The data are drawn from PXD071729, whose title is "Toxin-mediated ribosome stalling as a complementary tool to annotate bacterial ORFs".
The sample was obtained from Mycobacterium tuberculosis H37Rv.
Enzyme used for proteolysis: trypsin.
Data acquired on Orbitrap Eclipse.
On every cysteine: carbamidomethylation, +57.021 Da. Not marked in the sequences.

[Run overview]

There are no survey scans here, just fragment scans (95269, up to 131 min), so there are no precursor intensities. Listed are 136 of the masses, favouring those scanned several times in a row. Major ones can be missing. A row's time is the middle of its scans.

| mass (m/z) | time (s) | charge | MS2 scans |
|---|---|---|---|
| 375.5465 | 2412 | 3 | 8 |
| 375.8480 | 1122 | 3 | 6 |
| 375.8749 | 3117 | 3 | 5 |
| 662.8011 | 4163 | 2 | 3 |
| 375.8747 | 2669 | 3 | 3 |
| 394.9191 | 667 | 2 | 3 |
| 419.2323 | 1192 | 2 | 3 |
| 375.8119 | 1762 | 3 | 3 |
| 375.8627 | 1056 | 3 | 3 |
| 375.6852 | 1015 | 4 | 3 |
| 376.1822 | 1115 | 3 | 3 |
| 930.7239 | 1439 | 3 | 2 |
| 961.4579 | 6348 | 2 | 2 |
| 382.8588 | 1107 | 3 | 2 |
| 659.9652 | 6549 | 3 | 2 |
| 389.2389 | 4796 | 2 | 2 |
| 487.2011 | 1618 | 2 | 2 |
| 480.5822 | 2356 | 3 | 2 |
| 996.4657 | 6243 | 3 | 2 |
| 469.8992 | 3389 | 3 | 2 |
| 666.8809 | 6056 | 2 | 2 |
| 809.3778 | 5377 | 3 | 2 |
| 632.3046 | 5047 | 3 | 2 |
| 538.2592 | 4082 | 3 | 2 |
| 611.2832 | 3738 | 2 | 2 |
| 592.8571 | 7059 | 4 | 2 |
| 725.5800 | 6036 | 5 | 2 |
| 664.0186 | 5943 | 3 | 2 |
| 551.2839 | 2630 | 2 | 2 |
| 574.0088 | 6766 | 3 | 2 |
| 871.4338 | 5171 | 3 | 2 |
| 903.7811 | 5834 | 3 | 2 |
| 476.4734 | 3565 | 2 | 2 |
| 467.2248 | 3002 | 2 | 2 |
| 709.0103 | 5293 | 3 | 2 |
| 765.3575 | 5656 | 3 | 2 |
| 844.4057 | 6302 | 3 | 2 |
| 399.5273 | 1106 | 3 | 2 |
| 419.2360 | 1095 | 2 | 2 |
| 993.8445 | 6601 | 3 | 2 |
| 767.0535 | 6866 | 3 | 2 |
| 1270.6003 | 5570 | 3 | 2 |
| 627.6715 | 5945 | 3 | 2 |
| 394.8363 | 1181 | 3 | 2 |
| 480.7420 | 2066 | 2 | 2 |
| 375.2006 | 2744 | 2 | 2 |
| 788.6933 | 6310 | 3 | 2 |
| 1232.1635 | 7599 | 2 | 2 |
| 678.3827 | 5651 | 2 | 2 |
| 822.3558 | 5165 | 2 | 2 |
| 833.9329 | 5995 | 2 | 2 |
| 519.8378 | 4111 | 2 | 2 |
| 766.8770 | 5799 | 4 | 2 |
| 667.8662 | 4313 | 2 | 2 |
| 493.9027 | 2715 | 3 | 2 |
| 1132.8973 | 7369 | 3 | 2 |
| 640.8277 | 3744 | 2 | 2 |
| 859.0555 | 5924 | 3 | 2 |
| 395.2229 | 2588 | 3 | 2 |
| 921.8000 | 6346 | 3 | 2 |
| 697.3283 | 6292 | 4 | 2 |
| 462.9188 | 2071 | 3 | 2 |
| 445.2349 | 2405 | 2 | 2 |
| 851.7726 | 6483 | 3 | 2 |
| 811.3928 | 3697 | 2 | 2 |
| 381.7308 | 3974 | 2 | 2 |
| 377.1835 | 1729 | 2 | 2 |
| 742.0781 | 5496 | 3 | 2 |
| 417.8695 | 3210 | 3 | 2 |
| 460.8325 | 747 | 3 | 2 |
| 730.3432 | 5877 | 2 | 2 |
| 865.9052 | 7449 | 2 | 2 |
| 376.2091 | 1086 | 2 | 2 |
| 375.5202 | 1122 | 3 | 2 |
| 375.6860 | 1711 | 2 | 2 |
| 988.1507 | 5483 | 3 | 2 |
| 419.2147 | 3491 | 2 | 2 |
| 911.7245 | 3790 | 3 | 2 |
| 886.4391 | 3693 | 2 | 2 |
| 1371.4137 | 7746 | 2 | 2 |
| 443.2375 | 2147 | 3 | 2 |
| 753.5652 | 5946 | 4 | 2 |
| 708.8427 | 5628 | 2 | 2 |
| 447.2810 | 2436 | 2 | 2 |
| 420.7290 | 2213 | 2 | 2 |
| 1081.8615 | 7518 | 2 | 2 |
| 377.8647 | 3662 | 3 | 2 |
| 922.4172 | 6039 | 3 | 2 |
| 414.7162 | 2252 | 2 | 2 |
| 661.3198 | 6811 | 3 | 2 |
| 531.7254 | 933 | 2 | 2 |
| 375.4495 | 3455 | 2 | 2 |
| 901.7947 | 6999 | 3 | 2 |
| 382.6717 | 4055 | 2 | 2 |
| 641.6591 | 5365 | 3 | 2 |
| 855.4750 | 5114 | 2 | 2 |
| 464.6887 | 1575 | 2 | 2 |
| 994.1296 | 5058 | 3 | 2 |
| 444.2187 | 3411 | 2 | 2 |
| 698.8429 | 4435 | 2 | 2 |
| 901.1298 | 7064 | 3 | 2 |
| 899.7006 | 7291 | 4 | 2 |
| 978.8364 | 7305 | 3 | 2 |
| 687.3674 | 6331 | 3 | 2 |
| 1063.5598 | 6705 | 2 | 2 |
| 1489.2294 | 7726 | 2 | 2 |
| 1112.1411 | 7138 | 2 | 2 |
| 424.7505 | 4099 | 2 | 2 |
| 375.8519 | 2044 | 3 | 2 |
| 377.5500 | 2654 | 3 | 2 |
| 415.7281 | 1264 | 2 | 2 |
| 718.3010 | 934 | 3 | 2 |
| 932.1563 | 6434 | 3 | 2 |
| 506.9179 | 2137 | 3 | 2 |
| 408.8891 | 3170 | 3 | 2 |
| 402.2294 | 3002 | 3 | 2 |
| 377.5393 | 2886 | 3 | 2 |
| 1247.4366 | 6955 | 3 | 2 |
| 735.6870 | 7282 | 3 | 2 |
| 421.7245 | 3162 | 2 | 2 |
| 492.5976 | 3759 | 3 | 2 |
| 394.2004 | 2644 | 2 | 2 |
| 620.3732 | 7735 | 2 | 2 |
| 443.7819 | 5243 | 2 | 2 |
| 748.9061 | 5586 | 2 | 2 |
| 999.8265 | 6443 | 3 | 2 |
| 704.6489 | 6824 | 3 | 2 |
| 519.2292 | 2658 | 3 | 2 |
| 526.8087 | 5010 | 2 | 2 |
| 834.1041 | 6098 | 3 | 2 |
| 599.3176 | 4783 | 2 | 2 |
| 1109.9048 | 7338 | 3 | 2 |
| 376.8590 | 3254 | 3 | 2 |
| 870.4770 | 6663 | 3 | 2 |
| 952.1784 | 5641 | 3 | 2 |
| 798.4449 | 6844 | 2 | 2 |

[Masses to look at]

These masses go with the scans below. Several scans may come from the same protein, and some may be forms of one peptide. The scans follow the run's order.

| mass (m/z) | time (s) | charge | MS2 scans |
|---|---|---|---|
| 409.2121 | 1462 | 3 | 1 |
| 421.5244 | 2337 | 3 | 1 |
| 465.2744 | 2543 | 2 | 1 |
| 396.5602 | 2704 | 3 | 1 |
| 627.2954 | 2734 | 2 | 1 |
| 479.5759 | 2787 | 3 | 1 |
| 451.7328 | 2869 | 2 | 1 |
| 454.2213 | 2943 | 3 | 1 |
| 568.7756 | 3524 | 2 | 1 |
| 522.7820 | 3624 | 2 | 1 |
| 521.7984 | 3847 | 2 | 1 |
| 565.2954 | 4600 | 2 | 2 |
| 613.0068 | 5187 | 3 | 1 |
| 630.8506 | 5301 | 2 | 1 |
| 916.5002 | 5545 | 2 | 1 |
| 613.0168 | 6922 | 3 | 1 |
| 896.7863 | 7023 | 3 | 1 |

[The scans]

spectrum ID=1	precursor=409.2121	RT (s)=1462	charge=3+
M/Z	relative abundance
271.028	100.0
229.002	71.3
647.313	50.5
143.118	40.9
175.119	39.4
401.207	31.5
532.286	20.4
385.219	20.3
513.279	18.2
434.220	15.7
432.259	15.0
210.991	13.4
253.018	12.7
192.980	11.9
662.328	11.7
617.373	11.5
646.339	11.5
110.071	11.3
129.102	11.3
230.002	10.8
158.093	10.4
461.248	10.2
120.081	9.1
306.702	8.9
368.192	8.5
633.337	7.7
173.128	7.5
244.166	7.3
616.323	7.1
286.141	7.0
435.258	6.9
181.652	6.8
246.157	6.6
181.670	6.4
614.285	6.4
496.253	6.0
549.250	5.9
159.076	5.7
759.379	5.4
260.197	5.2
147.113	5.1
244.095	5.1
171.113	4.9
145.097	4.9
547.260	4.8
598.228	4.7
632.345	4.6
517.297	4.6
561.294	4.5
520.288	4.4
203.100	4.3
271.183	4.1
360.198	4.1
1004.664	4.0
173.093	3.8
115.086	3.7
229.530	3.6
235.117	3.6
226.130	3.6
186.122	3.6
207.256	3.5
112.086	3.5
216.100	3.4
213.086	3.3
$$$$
Candidates: none found

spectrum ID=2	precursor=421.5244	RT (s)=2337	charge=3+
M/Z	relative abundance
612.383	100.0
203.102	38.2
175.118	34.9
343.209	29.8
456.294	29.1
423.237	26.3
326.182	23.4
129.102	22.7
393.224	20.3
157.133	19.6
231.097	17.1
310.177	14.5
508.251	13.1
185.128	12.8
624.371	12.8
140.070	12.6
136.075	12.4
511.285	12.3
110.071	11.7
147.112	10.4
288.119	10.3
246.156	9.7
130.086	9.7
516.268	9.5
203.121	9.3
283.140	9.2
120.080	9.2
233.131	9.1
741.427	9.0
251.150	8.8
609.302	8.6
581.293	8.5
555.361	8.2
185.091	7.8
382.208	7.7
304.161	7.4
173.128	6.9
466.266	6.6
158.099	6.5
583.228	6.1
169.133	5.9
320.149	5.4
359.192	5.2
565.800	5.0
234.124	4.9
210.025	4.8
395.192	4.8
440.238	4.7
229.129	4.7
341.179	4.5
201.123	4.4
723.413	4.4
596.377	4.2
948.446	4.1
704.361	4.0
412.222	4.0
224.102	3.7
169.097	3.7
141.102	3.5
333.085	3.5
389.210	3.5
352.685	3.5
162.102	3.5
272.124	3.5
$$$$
Candidates:
- IHCDGATDFAR [99%]
From: Peptide synthetase MbtF (Peptide synthase) (mbtF, O05819)
Identified fragments:
110.071 → imm(H)
120.080 → imm(F)
175.118 → y1
229.129 → y2-NH3
246.156 → y2
251.150 → b2
393.224 → y3
508.251 → y4
583.228 → b5
609.302 → y5
Apparently also in the isolation window: TEGVIPAR, 2+, precursor 421.74. Ions: b2 231.097, b3 288.119, y3 343.209, y4 456.294, y5 555.361, y6 612.383, y7 741.427

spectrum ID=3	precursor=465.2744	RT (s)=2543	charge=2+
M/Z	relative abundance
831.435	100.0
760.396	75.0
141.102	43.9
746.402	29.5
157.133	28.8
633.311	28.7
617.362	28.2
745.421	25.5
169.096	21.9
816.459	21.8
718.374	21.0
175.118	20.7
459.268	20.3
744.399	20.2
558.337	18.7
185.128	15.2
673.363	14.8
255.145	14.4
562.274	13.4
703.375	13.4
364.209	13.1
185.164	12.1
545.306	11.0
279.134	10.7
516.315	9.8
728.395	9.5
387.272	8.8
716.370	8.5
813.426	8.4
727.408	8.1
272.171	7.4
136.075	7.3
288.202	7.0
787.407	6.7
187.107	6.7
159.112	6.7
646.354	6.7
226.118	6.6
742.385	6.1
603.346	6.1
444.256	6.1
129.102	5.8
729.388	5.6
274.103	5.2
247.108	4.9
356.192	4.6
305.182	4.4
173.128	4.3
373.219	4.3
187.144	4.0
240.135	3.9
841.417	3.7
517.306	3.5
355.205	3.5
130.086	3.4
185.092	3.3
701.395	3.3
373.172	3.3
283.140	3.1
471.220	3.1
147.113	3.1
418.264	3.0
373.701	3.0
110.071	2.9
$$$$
Candidates:
- LAQTEVIR [99%]
From: Peptide synthetase MbtF (Peptide synthase) (mbtF, O05819)
Identified fragments:
157.133 → a2
175.118 → y1
185.128 → b2
288.202 → y2
364.209 → y6-H2O 2+
373.219 → y6 2+
387.272 → y3
516.315 → y4
617.362 → y5
727.408 → y6-H2O
728.395 → y6-NH3
745.421 → y6
816.459 → y7
Apparently also in the isolation window: VLDGQLGTK, 2+, precursor 465.77. Ions: y1 147.113, y3 305.182, y4 418.264, y6 603.346, y7 718.374

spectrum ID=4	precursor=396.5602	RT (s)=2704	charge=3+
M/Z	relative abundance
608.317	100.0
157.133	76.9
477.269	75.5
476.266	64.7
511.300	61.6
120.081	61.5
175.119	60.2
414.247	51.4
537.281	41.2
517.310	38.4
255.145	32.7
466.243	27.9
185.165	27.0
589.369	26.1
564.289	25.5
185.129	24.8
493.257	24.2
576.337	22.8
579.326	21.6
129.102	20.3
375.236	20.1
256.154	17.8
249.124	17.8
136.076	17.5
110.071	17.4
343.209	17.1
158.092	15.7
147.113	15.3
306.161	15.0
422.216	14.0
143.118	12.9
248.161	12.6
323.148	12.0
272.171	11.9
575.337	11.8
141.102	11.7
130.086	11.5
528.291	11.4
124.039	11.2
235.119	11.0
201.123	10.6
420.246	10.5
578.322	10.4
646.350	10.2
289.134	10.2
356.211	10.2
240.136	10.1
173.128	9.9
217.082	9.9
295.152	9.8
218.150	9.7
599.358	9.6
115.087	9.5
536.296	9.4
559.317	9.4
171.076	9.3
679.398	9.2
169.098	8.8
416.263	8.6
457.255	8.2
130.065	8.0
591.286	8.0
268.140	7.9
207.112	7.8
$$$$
Candidates:
- AGGHVAALPAAPR [99%]
From: Peptide synthetase MbtF (Peptide synthase) (mbtF, O05819)
Identified fragments:
110.071 → imm(H)
158.092 → a3
175.119 → y1
240.136 → PAA internal
255.145 → y2-NH3
256.154 → y5 2+
272.171 → y2
295.152 → a4
323.148 → b4
343.209 → y3
414.247 → y4
422.216 → b5
493.257 → b6
511.300 → y5
536.296 → a7
564.289 → b7

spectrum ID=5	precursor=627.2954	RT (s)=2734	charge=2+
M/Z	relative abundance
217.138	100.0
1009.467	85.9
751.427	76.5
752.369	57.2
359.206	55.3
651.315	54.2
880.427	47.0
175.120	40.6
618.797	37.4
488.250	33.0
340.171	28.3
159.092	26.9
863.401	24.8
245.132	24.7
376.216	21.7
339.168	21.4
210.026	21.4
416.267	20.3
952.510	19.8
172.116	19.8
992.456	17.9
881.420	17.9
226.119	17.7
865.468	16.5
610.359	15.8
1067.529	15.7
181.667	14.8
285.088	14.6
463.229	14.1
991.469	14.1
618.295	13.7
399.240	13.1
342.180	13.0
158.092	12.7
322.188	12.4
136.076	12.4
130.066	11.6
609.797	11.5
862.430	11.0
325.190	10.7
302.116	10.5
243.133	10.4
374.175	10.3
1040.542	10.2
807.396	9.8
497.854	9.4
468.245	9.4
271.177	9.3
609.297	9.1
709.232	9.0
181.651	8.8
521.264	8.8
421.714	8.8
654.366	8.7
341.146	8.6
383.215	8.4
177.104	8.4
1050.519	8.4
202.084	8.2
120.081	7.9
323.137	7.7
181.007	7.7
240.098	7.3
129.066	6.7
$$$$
Candidates:
- MLEQTYEPSR [99%]
From: Methylated-DNA--protein-cysteine methyltransferase (ogt, P9WJW5)
Identified fragments:
136.076 → imm(Y)
158.092 → y1-NH3
175.120 → y1
217.138 → a2
245.132 → b2
342.180 → y3-NH3
359.206 → y3
374.175 → b3
488.250 → y4
618.295 → precursor-H2O 2+
618.797 → precursor-NH3 2+
651.315 → y5
752.369 → y6
863.401 → y7-NH3
880.427 → y7
991.469 → y8-H2O
992.456 → b8
1009.467 → y8

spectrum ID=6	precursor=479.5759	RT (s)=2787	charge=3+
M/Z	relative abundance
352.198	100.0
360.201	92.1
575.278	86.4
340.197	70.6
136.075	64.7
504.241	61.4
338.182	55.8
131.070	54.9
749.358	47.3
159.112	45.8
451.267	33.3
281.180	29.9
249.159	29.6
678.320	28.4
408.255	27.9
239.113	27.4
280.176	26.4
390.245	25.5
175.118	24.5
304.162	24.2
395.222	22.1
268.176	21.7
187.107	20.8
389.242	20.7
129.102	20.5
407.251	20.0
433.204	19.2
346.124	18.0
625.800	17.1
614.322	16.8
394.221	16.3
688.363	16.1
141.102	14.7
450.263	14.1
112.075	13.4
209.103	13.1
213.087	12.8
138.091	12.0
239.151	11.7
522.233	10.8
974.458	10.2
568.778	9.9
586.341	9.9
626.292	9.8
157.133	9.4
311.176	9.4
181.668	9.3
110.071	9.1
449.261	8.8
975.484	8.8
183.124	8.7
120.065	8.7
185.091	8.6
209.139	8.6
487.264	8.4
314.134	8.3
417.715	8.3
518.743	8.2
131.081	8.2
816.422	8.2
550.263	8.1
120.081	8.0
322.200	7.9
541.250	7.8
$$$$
Candidates:
- AHPSEVGALAAEER [99%]
From: Peptide synthetase MbtF (Peptide synthase) (mbtF, O05819)
Identified fragments:
110.071 → imm(H)
175.118 → y1
209.103 → b2
304.162 → y2
314.134 → PSE internal
433.204 → y3
504.241 → y4
522.233 → b5
575.278 → y5
678.320 → b7
688.363 → y6
749.358 → b8
816.422 → y8

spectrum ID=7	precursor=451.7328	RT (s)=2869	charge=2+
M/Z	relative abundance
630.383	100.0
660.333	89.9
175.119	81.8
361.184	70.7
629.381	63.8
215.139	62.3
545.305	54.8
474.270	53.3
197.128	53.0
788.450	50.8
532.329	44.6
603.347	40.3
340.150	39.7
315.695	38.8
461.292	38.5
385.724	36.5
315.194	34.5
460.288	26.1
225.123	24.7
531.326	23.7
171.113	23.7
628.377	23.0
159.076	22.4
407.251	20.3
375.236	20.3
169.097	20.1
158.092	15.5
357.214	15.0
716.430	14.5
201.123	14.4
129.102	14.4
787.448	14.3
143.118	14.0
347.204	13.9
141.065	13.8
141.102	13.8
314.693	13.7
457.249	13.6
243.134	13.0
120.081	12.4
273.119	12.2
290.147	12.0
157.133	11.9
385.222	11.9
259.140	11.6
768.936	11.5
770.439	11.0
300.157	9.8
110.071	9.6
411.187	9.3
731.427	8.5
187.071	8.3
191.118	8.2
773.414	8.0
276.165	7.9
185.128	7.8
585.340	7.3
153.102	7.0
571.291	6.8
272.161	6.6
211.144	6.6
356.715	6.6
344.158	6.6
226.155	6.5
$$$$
Candidates:
- ELDALADR [99%]
From: Peptide synthetase MbtF (Peptide synthase) (mbtF, O05819)
Identified fragments:
158.092 → y1-NH3
175.119 → y1
215.139 → a2
225.123 → b2-H2O
243.134 → b2
273.119 → y2-NH3
290.147 → y2
300.157 → LDA internal
340.150 → b3-H2O
344.158 → y3-NH3
361.184 → y3
411.187 → b4-H2O
474.270 → y4
545.305 → y5
660.333 → y6
773.414 → y7
Apparently also in the isolation window: IGTPALATR, 2+, precursor 450.27. Ions: b2 171.113, b3 272.161, y2 276.165, y3 347.204, y4 460.288, y5 531.326, y6 628.377

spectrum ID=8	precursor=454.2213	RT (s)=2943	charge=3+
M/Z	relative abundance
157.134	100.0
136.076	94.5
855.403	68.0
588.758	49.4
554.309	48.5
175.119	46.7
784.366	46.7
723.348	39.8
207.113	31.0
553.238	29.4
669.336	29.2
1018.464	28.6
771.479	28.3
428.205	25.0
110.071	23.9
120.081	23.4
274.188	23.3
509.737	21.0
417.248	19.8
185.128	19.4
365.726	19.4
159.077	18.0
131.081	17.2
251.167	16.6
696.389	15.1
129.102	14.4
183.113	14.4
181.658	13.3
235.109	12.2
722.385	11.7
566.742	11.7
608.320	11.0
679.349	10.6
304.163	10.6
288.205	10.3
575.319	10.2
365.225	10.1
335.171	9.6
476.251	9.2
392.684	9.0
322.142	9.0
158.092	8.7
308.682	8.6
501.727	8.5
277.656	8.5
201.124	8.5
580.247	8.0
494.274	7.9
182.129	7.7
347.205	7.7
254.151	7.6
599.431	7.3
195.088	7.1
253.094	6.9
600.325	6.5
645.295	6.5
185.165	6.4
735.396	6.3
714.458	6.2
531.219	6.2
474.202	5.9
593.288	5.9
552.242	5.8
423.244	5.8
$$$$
Candidates:
- ALSAYADDHIER [99%]
From: Peptide synthetase MbtF (Peptide synthase) (mbtF, O05819)
Identified fragments:
110.071 → imm(H)
131.081 → SA-CO internal
136.076 → imm(Y)
157.134 → a2
158.092 → y1-NH3
159.077 → SA internal
175.119 → y1
183.113 → LS-H2O internal
185.128 → b2
201.124 → LS internal
207.113 → AY-CO internal
235.109 → AY internal
253.094 → DH internal
254.151 → b3-H2O
277.656 → y4 2+
304.163 → y2
322.142 → SAY internal
335.171 → y5 2+
392.684 → y6 2+
417.248 → y3
428.205 → y7 2+
509.737 → y8 2+
554.309 → y4
580.247 → y10-NH3 2+
669.336 → y5
784.366 → y6
855.403 → y7
1018.464 → y8
Apparently also in the isolation window: ALDNFATR, 2+, precursor 454.24. Ions: y3 347.205, y4 494.274, y5 608.320, y6 723.348

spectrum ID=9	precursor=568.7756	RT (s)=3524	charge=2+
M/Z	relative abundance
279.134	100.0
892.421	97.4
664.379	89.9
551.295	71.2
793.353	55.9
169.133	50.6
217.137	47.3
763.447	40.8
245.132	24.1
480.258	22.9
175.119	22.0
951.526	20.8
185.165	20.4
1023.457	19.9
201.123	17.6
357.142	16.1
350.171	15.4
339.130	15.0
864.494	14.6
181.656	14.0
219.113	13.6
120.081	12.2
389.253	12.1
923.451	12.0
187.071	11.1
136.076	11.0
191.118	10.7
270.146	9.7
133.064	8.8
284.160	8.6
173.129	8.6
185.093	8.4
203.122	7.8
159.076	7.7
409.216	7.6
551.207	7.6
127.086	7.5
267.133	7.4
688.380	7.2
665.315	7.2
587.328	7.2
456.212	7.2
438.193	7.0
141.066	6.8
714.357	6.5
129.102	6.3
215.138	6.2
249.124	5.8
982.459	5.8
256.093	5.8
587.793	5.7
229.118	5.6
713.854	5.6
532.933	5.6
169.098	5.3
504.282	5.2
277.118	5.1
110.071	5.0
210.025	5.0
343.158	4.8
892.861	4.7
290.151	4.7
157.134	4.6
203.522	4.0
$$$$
Candidates:
- LMVECDTIR [99%]
From: Peptide synthetase MbtF (Peptide synthase) (mbtF, O05819)
Identified fragments:
175.119 → y1
217.137 → a2
245.132 → b2
389.253 → y3
438.193 → y7-NH3 2+
504.282 → y4
793.353 → y6
892.421 → y7
1023.457 → y8
Apparently also in the isolation window: ADSTVLAAAYR, 2+, precursor 569.30. Ions: b2 187.071, y4 480.258, y5 551.295, y6 664.379, y7 763.447, y8 864.494, y9 951.526

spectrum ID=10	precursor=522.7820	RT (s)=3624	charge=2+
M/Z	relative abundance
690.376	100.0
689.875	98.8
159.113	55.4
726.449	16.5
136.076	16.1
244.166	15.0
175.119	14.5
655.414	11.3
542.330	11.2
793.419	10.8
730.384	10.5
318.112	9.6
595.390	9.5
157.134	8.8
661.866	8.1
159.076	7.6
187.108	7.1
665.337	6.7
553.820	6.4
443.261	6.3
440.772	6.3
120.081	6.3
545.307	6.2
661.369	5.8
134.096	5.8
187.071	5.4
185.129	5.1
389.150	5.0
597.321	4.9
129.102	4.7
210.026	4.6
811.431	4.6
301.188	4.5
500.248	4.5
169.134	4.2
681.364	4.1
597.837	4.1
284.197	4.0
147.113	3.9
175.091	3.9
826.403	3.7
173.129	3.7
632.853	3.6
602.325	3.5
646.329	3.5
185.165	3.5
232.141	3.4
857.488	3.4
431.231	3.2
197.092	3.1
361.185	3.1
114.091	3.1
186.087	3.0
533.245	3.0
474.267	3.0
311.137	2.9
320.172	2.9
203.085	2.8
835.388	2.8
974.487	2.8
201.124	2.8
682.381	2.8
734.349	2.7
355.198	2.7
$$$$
Candidates:
- DAMALVAQPK selected as M+1 [99%]
From: Peptide synthetase MbtF (Peptide synthase) (mbtF, O05819)
Identified fragments:
129.102 → y1-H2O
147.113 → y1
159.076 → a2
187.071 → b2
244.166 → y2
318.112 → b3
355.198 → y3-NH3
389.150 → b4
443.261 → y4
542.330 → y5
655.414 → y6
726.449 → y7
857.488 → y8

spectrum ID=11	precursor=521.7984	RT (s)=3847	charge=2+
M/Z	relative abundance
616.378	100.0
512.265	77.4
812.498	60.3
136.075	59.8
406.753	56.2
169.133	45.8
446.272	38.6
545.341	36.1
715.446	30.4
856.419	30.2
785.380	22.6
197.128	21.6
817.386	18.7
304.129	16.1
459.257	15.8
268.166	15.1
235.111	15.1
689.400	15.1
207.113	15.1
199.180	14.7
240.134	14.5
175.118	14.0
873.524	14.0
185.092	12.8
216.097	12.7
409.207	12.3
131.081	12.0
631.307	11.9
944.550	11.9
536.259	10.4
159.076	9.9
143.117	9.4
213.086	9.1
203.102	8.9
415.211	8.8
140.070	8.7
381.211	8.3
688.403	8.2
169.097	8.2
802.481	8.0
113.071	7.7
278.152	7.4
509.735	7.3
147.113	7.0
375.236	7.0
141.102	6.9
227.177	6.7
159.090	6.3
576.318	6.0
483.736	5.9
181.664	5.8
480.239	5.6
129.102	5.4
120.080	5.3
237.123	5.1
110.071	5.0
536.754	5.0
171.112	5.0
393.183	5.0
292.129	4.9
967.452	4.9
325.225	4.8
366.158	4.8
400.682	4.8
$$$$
Candidates:
- ETPVAVALSR [99%]
From: Peptide synthetase MbtF (Peptide synthase) (mbtF, O05819)
Identified fragments:
175.118 → y1
203.102 → a2
213.086 → b2-H2O
268.166 → PVA internal
375.236 → y3
406.753 → y8 2+
409.207 → b4-H2O
446.272 → y4
545.341 → y5
616.378 → y6
715.446 → y7
812.498 → y8
Apparently also in the isolation window: GTYAVSQACIPHMK, 3+, precursor 521.59. Ions: y1 147.113, b2 159.076, y2 278.152, y3 415.211, y4 512.265, y6 785.380, y7 856.419

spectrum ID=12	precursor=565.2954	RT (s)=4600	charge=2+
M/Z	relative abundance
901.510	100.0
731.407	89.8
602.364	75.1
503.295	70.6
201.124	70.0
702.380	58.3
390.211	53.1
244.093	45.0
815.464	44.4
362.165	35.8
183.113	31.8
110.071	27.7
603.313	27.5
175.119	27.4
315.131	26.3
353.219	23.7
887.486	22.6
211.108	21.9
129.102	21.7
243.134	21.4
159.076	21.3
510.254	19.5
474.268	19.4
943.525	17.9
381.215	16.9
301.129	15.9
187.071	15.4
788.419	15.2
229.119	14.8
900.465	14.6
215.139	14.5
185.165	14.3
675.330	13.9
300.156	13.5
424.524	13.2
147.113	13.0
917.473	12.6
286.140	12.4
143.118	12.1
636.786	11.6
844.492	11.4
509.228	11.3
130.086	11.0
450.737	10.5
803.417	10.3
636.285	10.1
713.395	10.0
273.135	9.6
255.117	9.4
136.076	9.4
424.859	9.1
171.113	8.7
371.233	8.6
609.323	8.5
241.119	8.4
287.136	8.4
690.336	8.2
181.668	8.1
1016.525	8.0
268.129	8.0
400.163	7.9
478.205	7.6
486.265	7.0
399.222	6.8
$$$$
Candidates:
- DAGALVEAIDR [99%]
From: Peptide synthetase MbtF (Peptide synthase) (mbtF, O05819)
Identified fragments:
159.076 → a2
175.119 → y1
187.071 → b2
244.093 → b3
287.136 → a4
300.156 → VEA internal
315.131 → b4
474.268 → y4
603.313 → y5
702.380 → y6
815.464 → y7
943.525 → y9
Apparently also in the isolation window: EVGLEVLGSAR, 2+, precursor 565.31. Ions: b2 229.119, b3 286.140, y4 390.211, b4 399.222, y5 503.295, y6 602.364, y7 731.407, y8 844.492, y9 901.510

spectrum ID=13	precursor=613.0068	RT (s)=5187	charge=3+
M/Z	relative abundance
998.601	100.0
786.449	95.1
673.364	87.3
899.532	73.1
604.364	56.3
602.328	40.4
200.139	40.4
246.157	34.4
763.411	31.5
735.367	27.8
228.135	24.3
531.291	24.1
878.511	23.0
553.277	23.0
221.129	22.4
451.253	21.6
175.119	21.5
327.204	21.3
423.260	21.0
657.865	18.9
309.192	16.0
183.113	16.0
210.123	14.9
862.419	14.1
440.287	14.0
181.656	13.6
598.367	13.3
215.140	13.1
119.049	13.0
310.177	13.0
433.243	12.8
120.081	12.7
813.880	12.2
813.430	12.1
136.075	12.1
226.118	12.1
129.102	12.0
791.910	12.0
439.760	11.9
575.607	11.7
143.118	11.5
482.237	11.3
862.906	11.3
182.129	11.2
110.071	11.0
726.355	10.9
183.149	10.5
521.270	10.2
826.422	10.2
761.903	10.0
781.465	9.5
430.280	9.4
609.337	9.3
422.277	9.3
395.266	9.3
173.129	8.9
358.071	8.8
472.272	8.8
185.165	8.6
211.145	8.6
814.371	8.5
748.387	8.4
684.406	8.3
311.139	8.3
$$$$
Candidates:
- LTAYVAGGPQPPPVAELR selected as M+1 [85%]
From: Peptide synthetase MbtF (Peptide synthase) (mbtF, O05819)
Identified fragments:
136.075 → imm(Y)
175.119 → y1
215.140 → b2
439.760 → y8 2+
609.337 → y12 2+
684.406 → y6
781.465 → y7
878.511 → y8

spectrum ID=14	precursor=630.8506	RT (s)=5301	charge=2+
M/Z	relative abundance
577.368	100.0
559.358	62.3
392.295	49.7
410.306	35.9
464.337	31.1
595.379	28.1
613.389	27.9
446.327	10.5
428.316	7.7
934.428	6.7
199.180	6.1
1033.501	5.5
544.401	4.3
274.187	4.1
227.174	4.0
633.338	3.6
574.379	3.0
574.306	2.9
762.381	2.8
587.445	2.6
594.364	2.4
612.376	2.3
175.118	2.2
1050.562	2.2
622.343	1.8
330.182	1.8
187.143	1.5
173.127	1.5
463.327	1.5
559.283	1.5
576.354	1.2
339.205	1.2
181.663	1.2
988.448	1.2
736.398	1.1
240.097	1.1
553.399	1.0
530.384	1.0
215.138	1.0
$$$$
Candidates:
- IPGSGIDYGLLR [90%]
From: Peptide synthetase MbtF (Peptide synthase) (mbtF, O05819)
Identified fragments:
175.118 → y1
574.306 → y11 2+
622.343 → precursor-NH3 2+
736.398 → y6
1050.562 → y10
Apparently also in the isolation window: LLVGDEPFDVR, 2+, precursor 630.34. Ions: b2 227.174, y2 274.187, y5 633.338, y6 762.381, y8 934.428, y9 1033.501

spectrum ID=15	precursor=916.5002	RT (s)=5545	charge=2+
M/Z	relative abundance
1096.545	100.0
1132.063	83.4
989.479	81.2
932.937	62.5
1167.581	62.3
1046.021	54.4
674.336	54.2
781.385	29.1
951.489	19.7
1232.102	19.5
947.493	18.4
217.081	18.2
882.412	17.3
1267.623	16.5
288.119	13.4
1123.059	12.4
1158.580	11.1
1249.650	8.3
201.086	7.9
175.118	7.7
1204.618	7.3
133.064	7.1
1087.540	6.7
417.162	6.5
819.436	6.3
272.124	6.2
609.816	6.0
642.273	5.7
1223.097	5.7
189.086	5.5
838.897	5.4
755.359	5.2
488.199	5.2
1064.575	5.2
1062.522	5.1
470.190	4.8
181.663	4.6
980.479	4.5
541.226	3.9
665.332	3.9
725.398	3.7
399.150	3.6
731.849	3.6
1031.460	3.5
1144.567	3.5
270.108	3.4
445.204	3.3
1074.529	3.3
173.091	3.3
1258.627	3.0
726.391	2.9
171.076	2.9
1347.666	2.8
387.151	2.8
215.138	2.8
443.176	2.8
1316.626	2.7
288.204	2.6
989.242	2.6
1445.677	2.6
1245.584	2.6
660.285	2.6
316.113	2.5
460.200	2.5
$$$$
Candidates:
- ALLADVGQLPEPEQPVR [90%]
From: Peptide synthetase MbtF (Peptide synthase) (mbtF, O05819)
Identified fragments:
175.118 → y1
725.398 → y6
951.489 → y8
1064.575 → y9
1249.650 → y11
Apparently also in the isolation window: TDAEAATLITSDVDERDQPFITGER, 3+, precursor 917.44. Ions: b2 217.081, b3 288.119, b4 417.162, b5 488.199, b7 660.285, y7 819.436, y8 947.493, y9 1062.522, b11 1074.529, y11 1347.666

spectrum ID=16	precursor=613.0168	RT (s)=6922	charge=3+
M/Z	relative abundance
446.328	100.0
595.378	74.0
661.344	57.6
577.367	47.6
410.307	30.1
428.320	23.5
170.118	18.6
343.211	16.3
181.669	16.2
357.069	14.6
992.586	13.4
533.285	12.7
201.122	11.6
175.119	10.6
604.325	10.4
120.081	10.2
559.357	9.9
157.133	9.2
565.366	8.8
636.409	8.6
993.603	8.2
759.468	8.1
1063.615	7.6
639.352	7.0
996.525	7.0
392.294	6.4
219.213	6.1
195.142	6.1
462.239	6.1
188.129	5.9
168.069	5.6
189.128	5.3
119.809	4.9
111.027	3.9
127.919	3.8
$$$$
Candidates:
- APLAVLALGGEALGAATWR [99%]
From: Peptide synthetase MbtF (Peptide synthase) (mbtF, O05819)
Identified fragments:
175.119 → y1
462.239 → y3
533.285 → y4
565.366 → b6
604.325 → y5
636.409 → b7
661.344 → y6
992.586 → b11
1063.615 → b12

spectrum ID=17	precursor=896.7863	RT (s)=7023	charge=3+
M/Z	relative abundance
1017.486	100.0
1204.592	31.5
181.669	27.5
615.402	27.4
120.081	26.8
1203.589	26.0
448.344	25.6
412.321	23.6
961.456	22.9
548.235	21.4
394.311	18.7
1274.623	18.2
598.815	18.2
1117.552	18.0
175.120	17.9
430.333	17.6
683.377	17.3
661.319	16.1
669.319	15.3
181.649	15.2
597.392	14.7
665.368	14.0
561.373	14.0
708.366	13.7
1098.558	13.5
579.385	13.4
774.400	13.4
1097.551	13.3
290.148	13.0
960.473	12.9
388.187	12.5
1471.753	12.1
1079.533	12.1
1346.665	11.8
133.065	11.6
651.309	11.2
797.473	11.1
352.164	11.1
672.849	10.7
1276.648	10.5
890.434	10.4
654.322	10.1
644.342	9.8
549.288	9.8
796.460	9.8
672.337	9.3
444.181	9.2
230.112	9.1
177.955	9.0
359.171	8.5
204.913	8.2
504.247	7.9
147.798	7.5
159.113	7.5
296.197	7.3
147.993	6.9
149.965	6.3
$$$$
Candidates:
- QTSAPVVIDEGVFAASVGADILEEDR [99%]
From: Peptide synthetase MbtF (Peptide synthase) (mbtF, O05819)
Identified fragments:
120.081 → imm(F)
175.120 → y1
230.112 → b2
290.148 → y2
296.197 → PVV internal
388.187 → b4
548.235 → y4
661.319 → y5
665.368 → b7-H2O
683.377 → b7
774.400 → y6
796.460 → b8
960.473 → y8
1017.486 → y9
1079.533 → b11-H2O
1097.551 → b11
1098.558 → y10-H2O
1203.589 → y11
1204.592 → y11 isotope
1274.623 → y12

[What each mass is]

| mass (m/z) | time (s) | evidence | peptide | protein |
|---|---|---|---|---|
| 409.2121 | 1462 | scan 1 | unassigned | - |
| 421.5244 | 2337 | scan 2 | IHCDGATDFAR | mbtF |
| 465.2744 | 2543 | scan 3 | LAQTEVIR | mbtF |
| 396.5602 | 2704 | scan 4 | AGGHVAALPAAPR | mbtF |
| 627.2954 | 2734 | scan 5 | MLEQTYEPSR | ogt |
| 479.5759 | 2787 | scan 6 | AHPSEVGALAAEER | mbtF |
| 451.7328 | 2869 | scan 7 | ELDALADR | mbtF |
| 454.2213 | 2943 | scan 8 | ALSAYADDHIER | mbtF |
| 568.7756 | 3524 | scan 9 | LMVECDTIR | mbtF |
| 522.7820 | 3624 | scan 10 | DAMALVAQPK selected as M+1 | mbtF |
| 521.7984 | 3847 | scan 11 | ETPVAVALSR | mbtF |
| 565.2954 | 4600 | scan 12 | DAGALVEAIDR | mbtF |
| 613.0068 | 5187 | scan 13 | LTAYVAGGPQPPPVAELR selected as M+1 | mbtF |
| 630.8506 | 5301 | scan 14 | IPGSGIDYGLLR | mbtF |
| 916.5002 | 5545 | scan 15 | ALLADVGQLPEPEQPVR | mbtF |
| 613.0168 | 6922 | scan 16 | APLAVLALGGEALGAATWR | mbtF |
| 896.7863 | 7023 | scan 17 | QTSAPVVIDEGVFAASVGADILEEDR | mbtF |

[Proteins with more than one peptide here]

- Scans 2, 3, 4, 6, 7, 8, 9, 10, 11, 12, 13, 14, 15, 16 and 17: 15 peptides of Peptide synthetase MbtF (Peptide synthase) (mbtF, O05819). These scans cover residues 109-122, 175-187, 501-508, 521-530, 566-591, 622-633, 682-692, 717-735, 897-914, 1017-1025, 1066-1073, 1104-1113, 1335-1357 and 1395-1411 of its 1461 residues.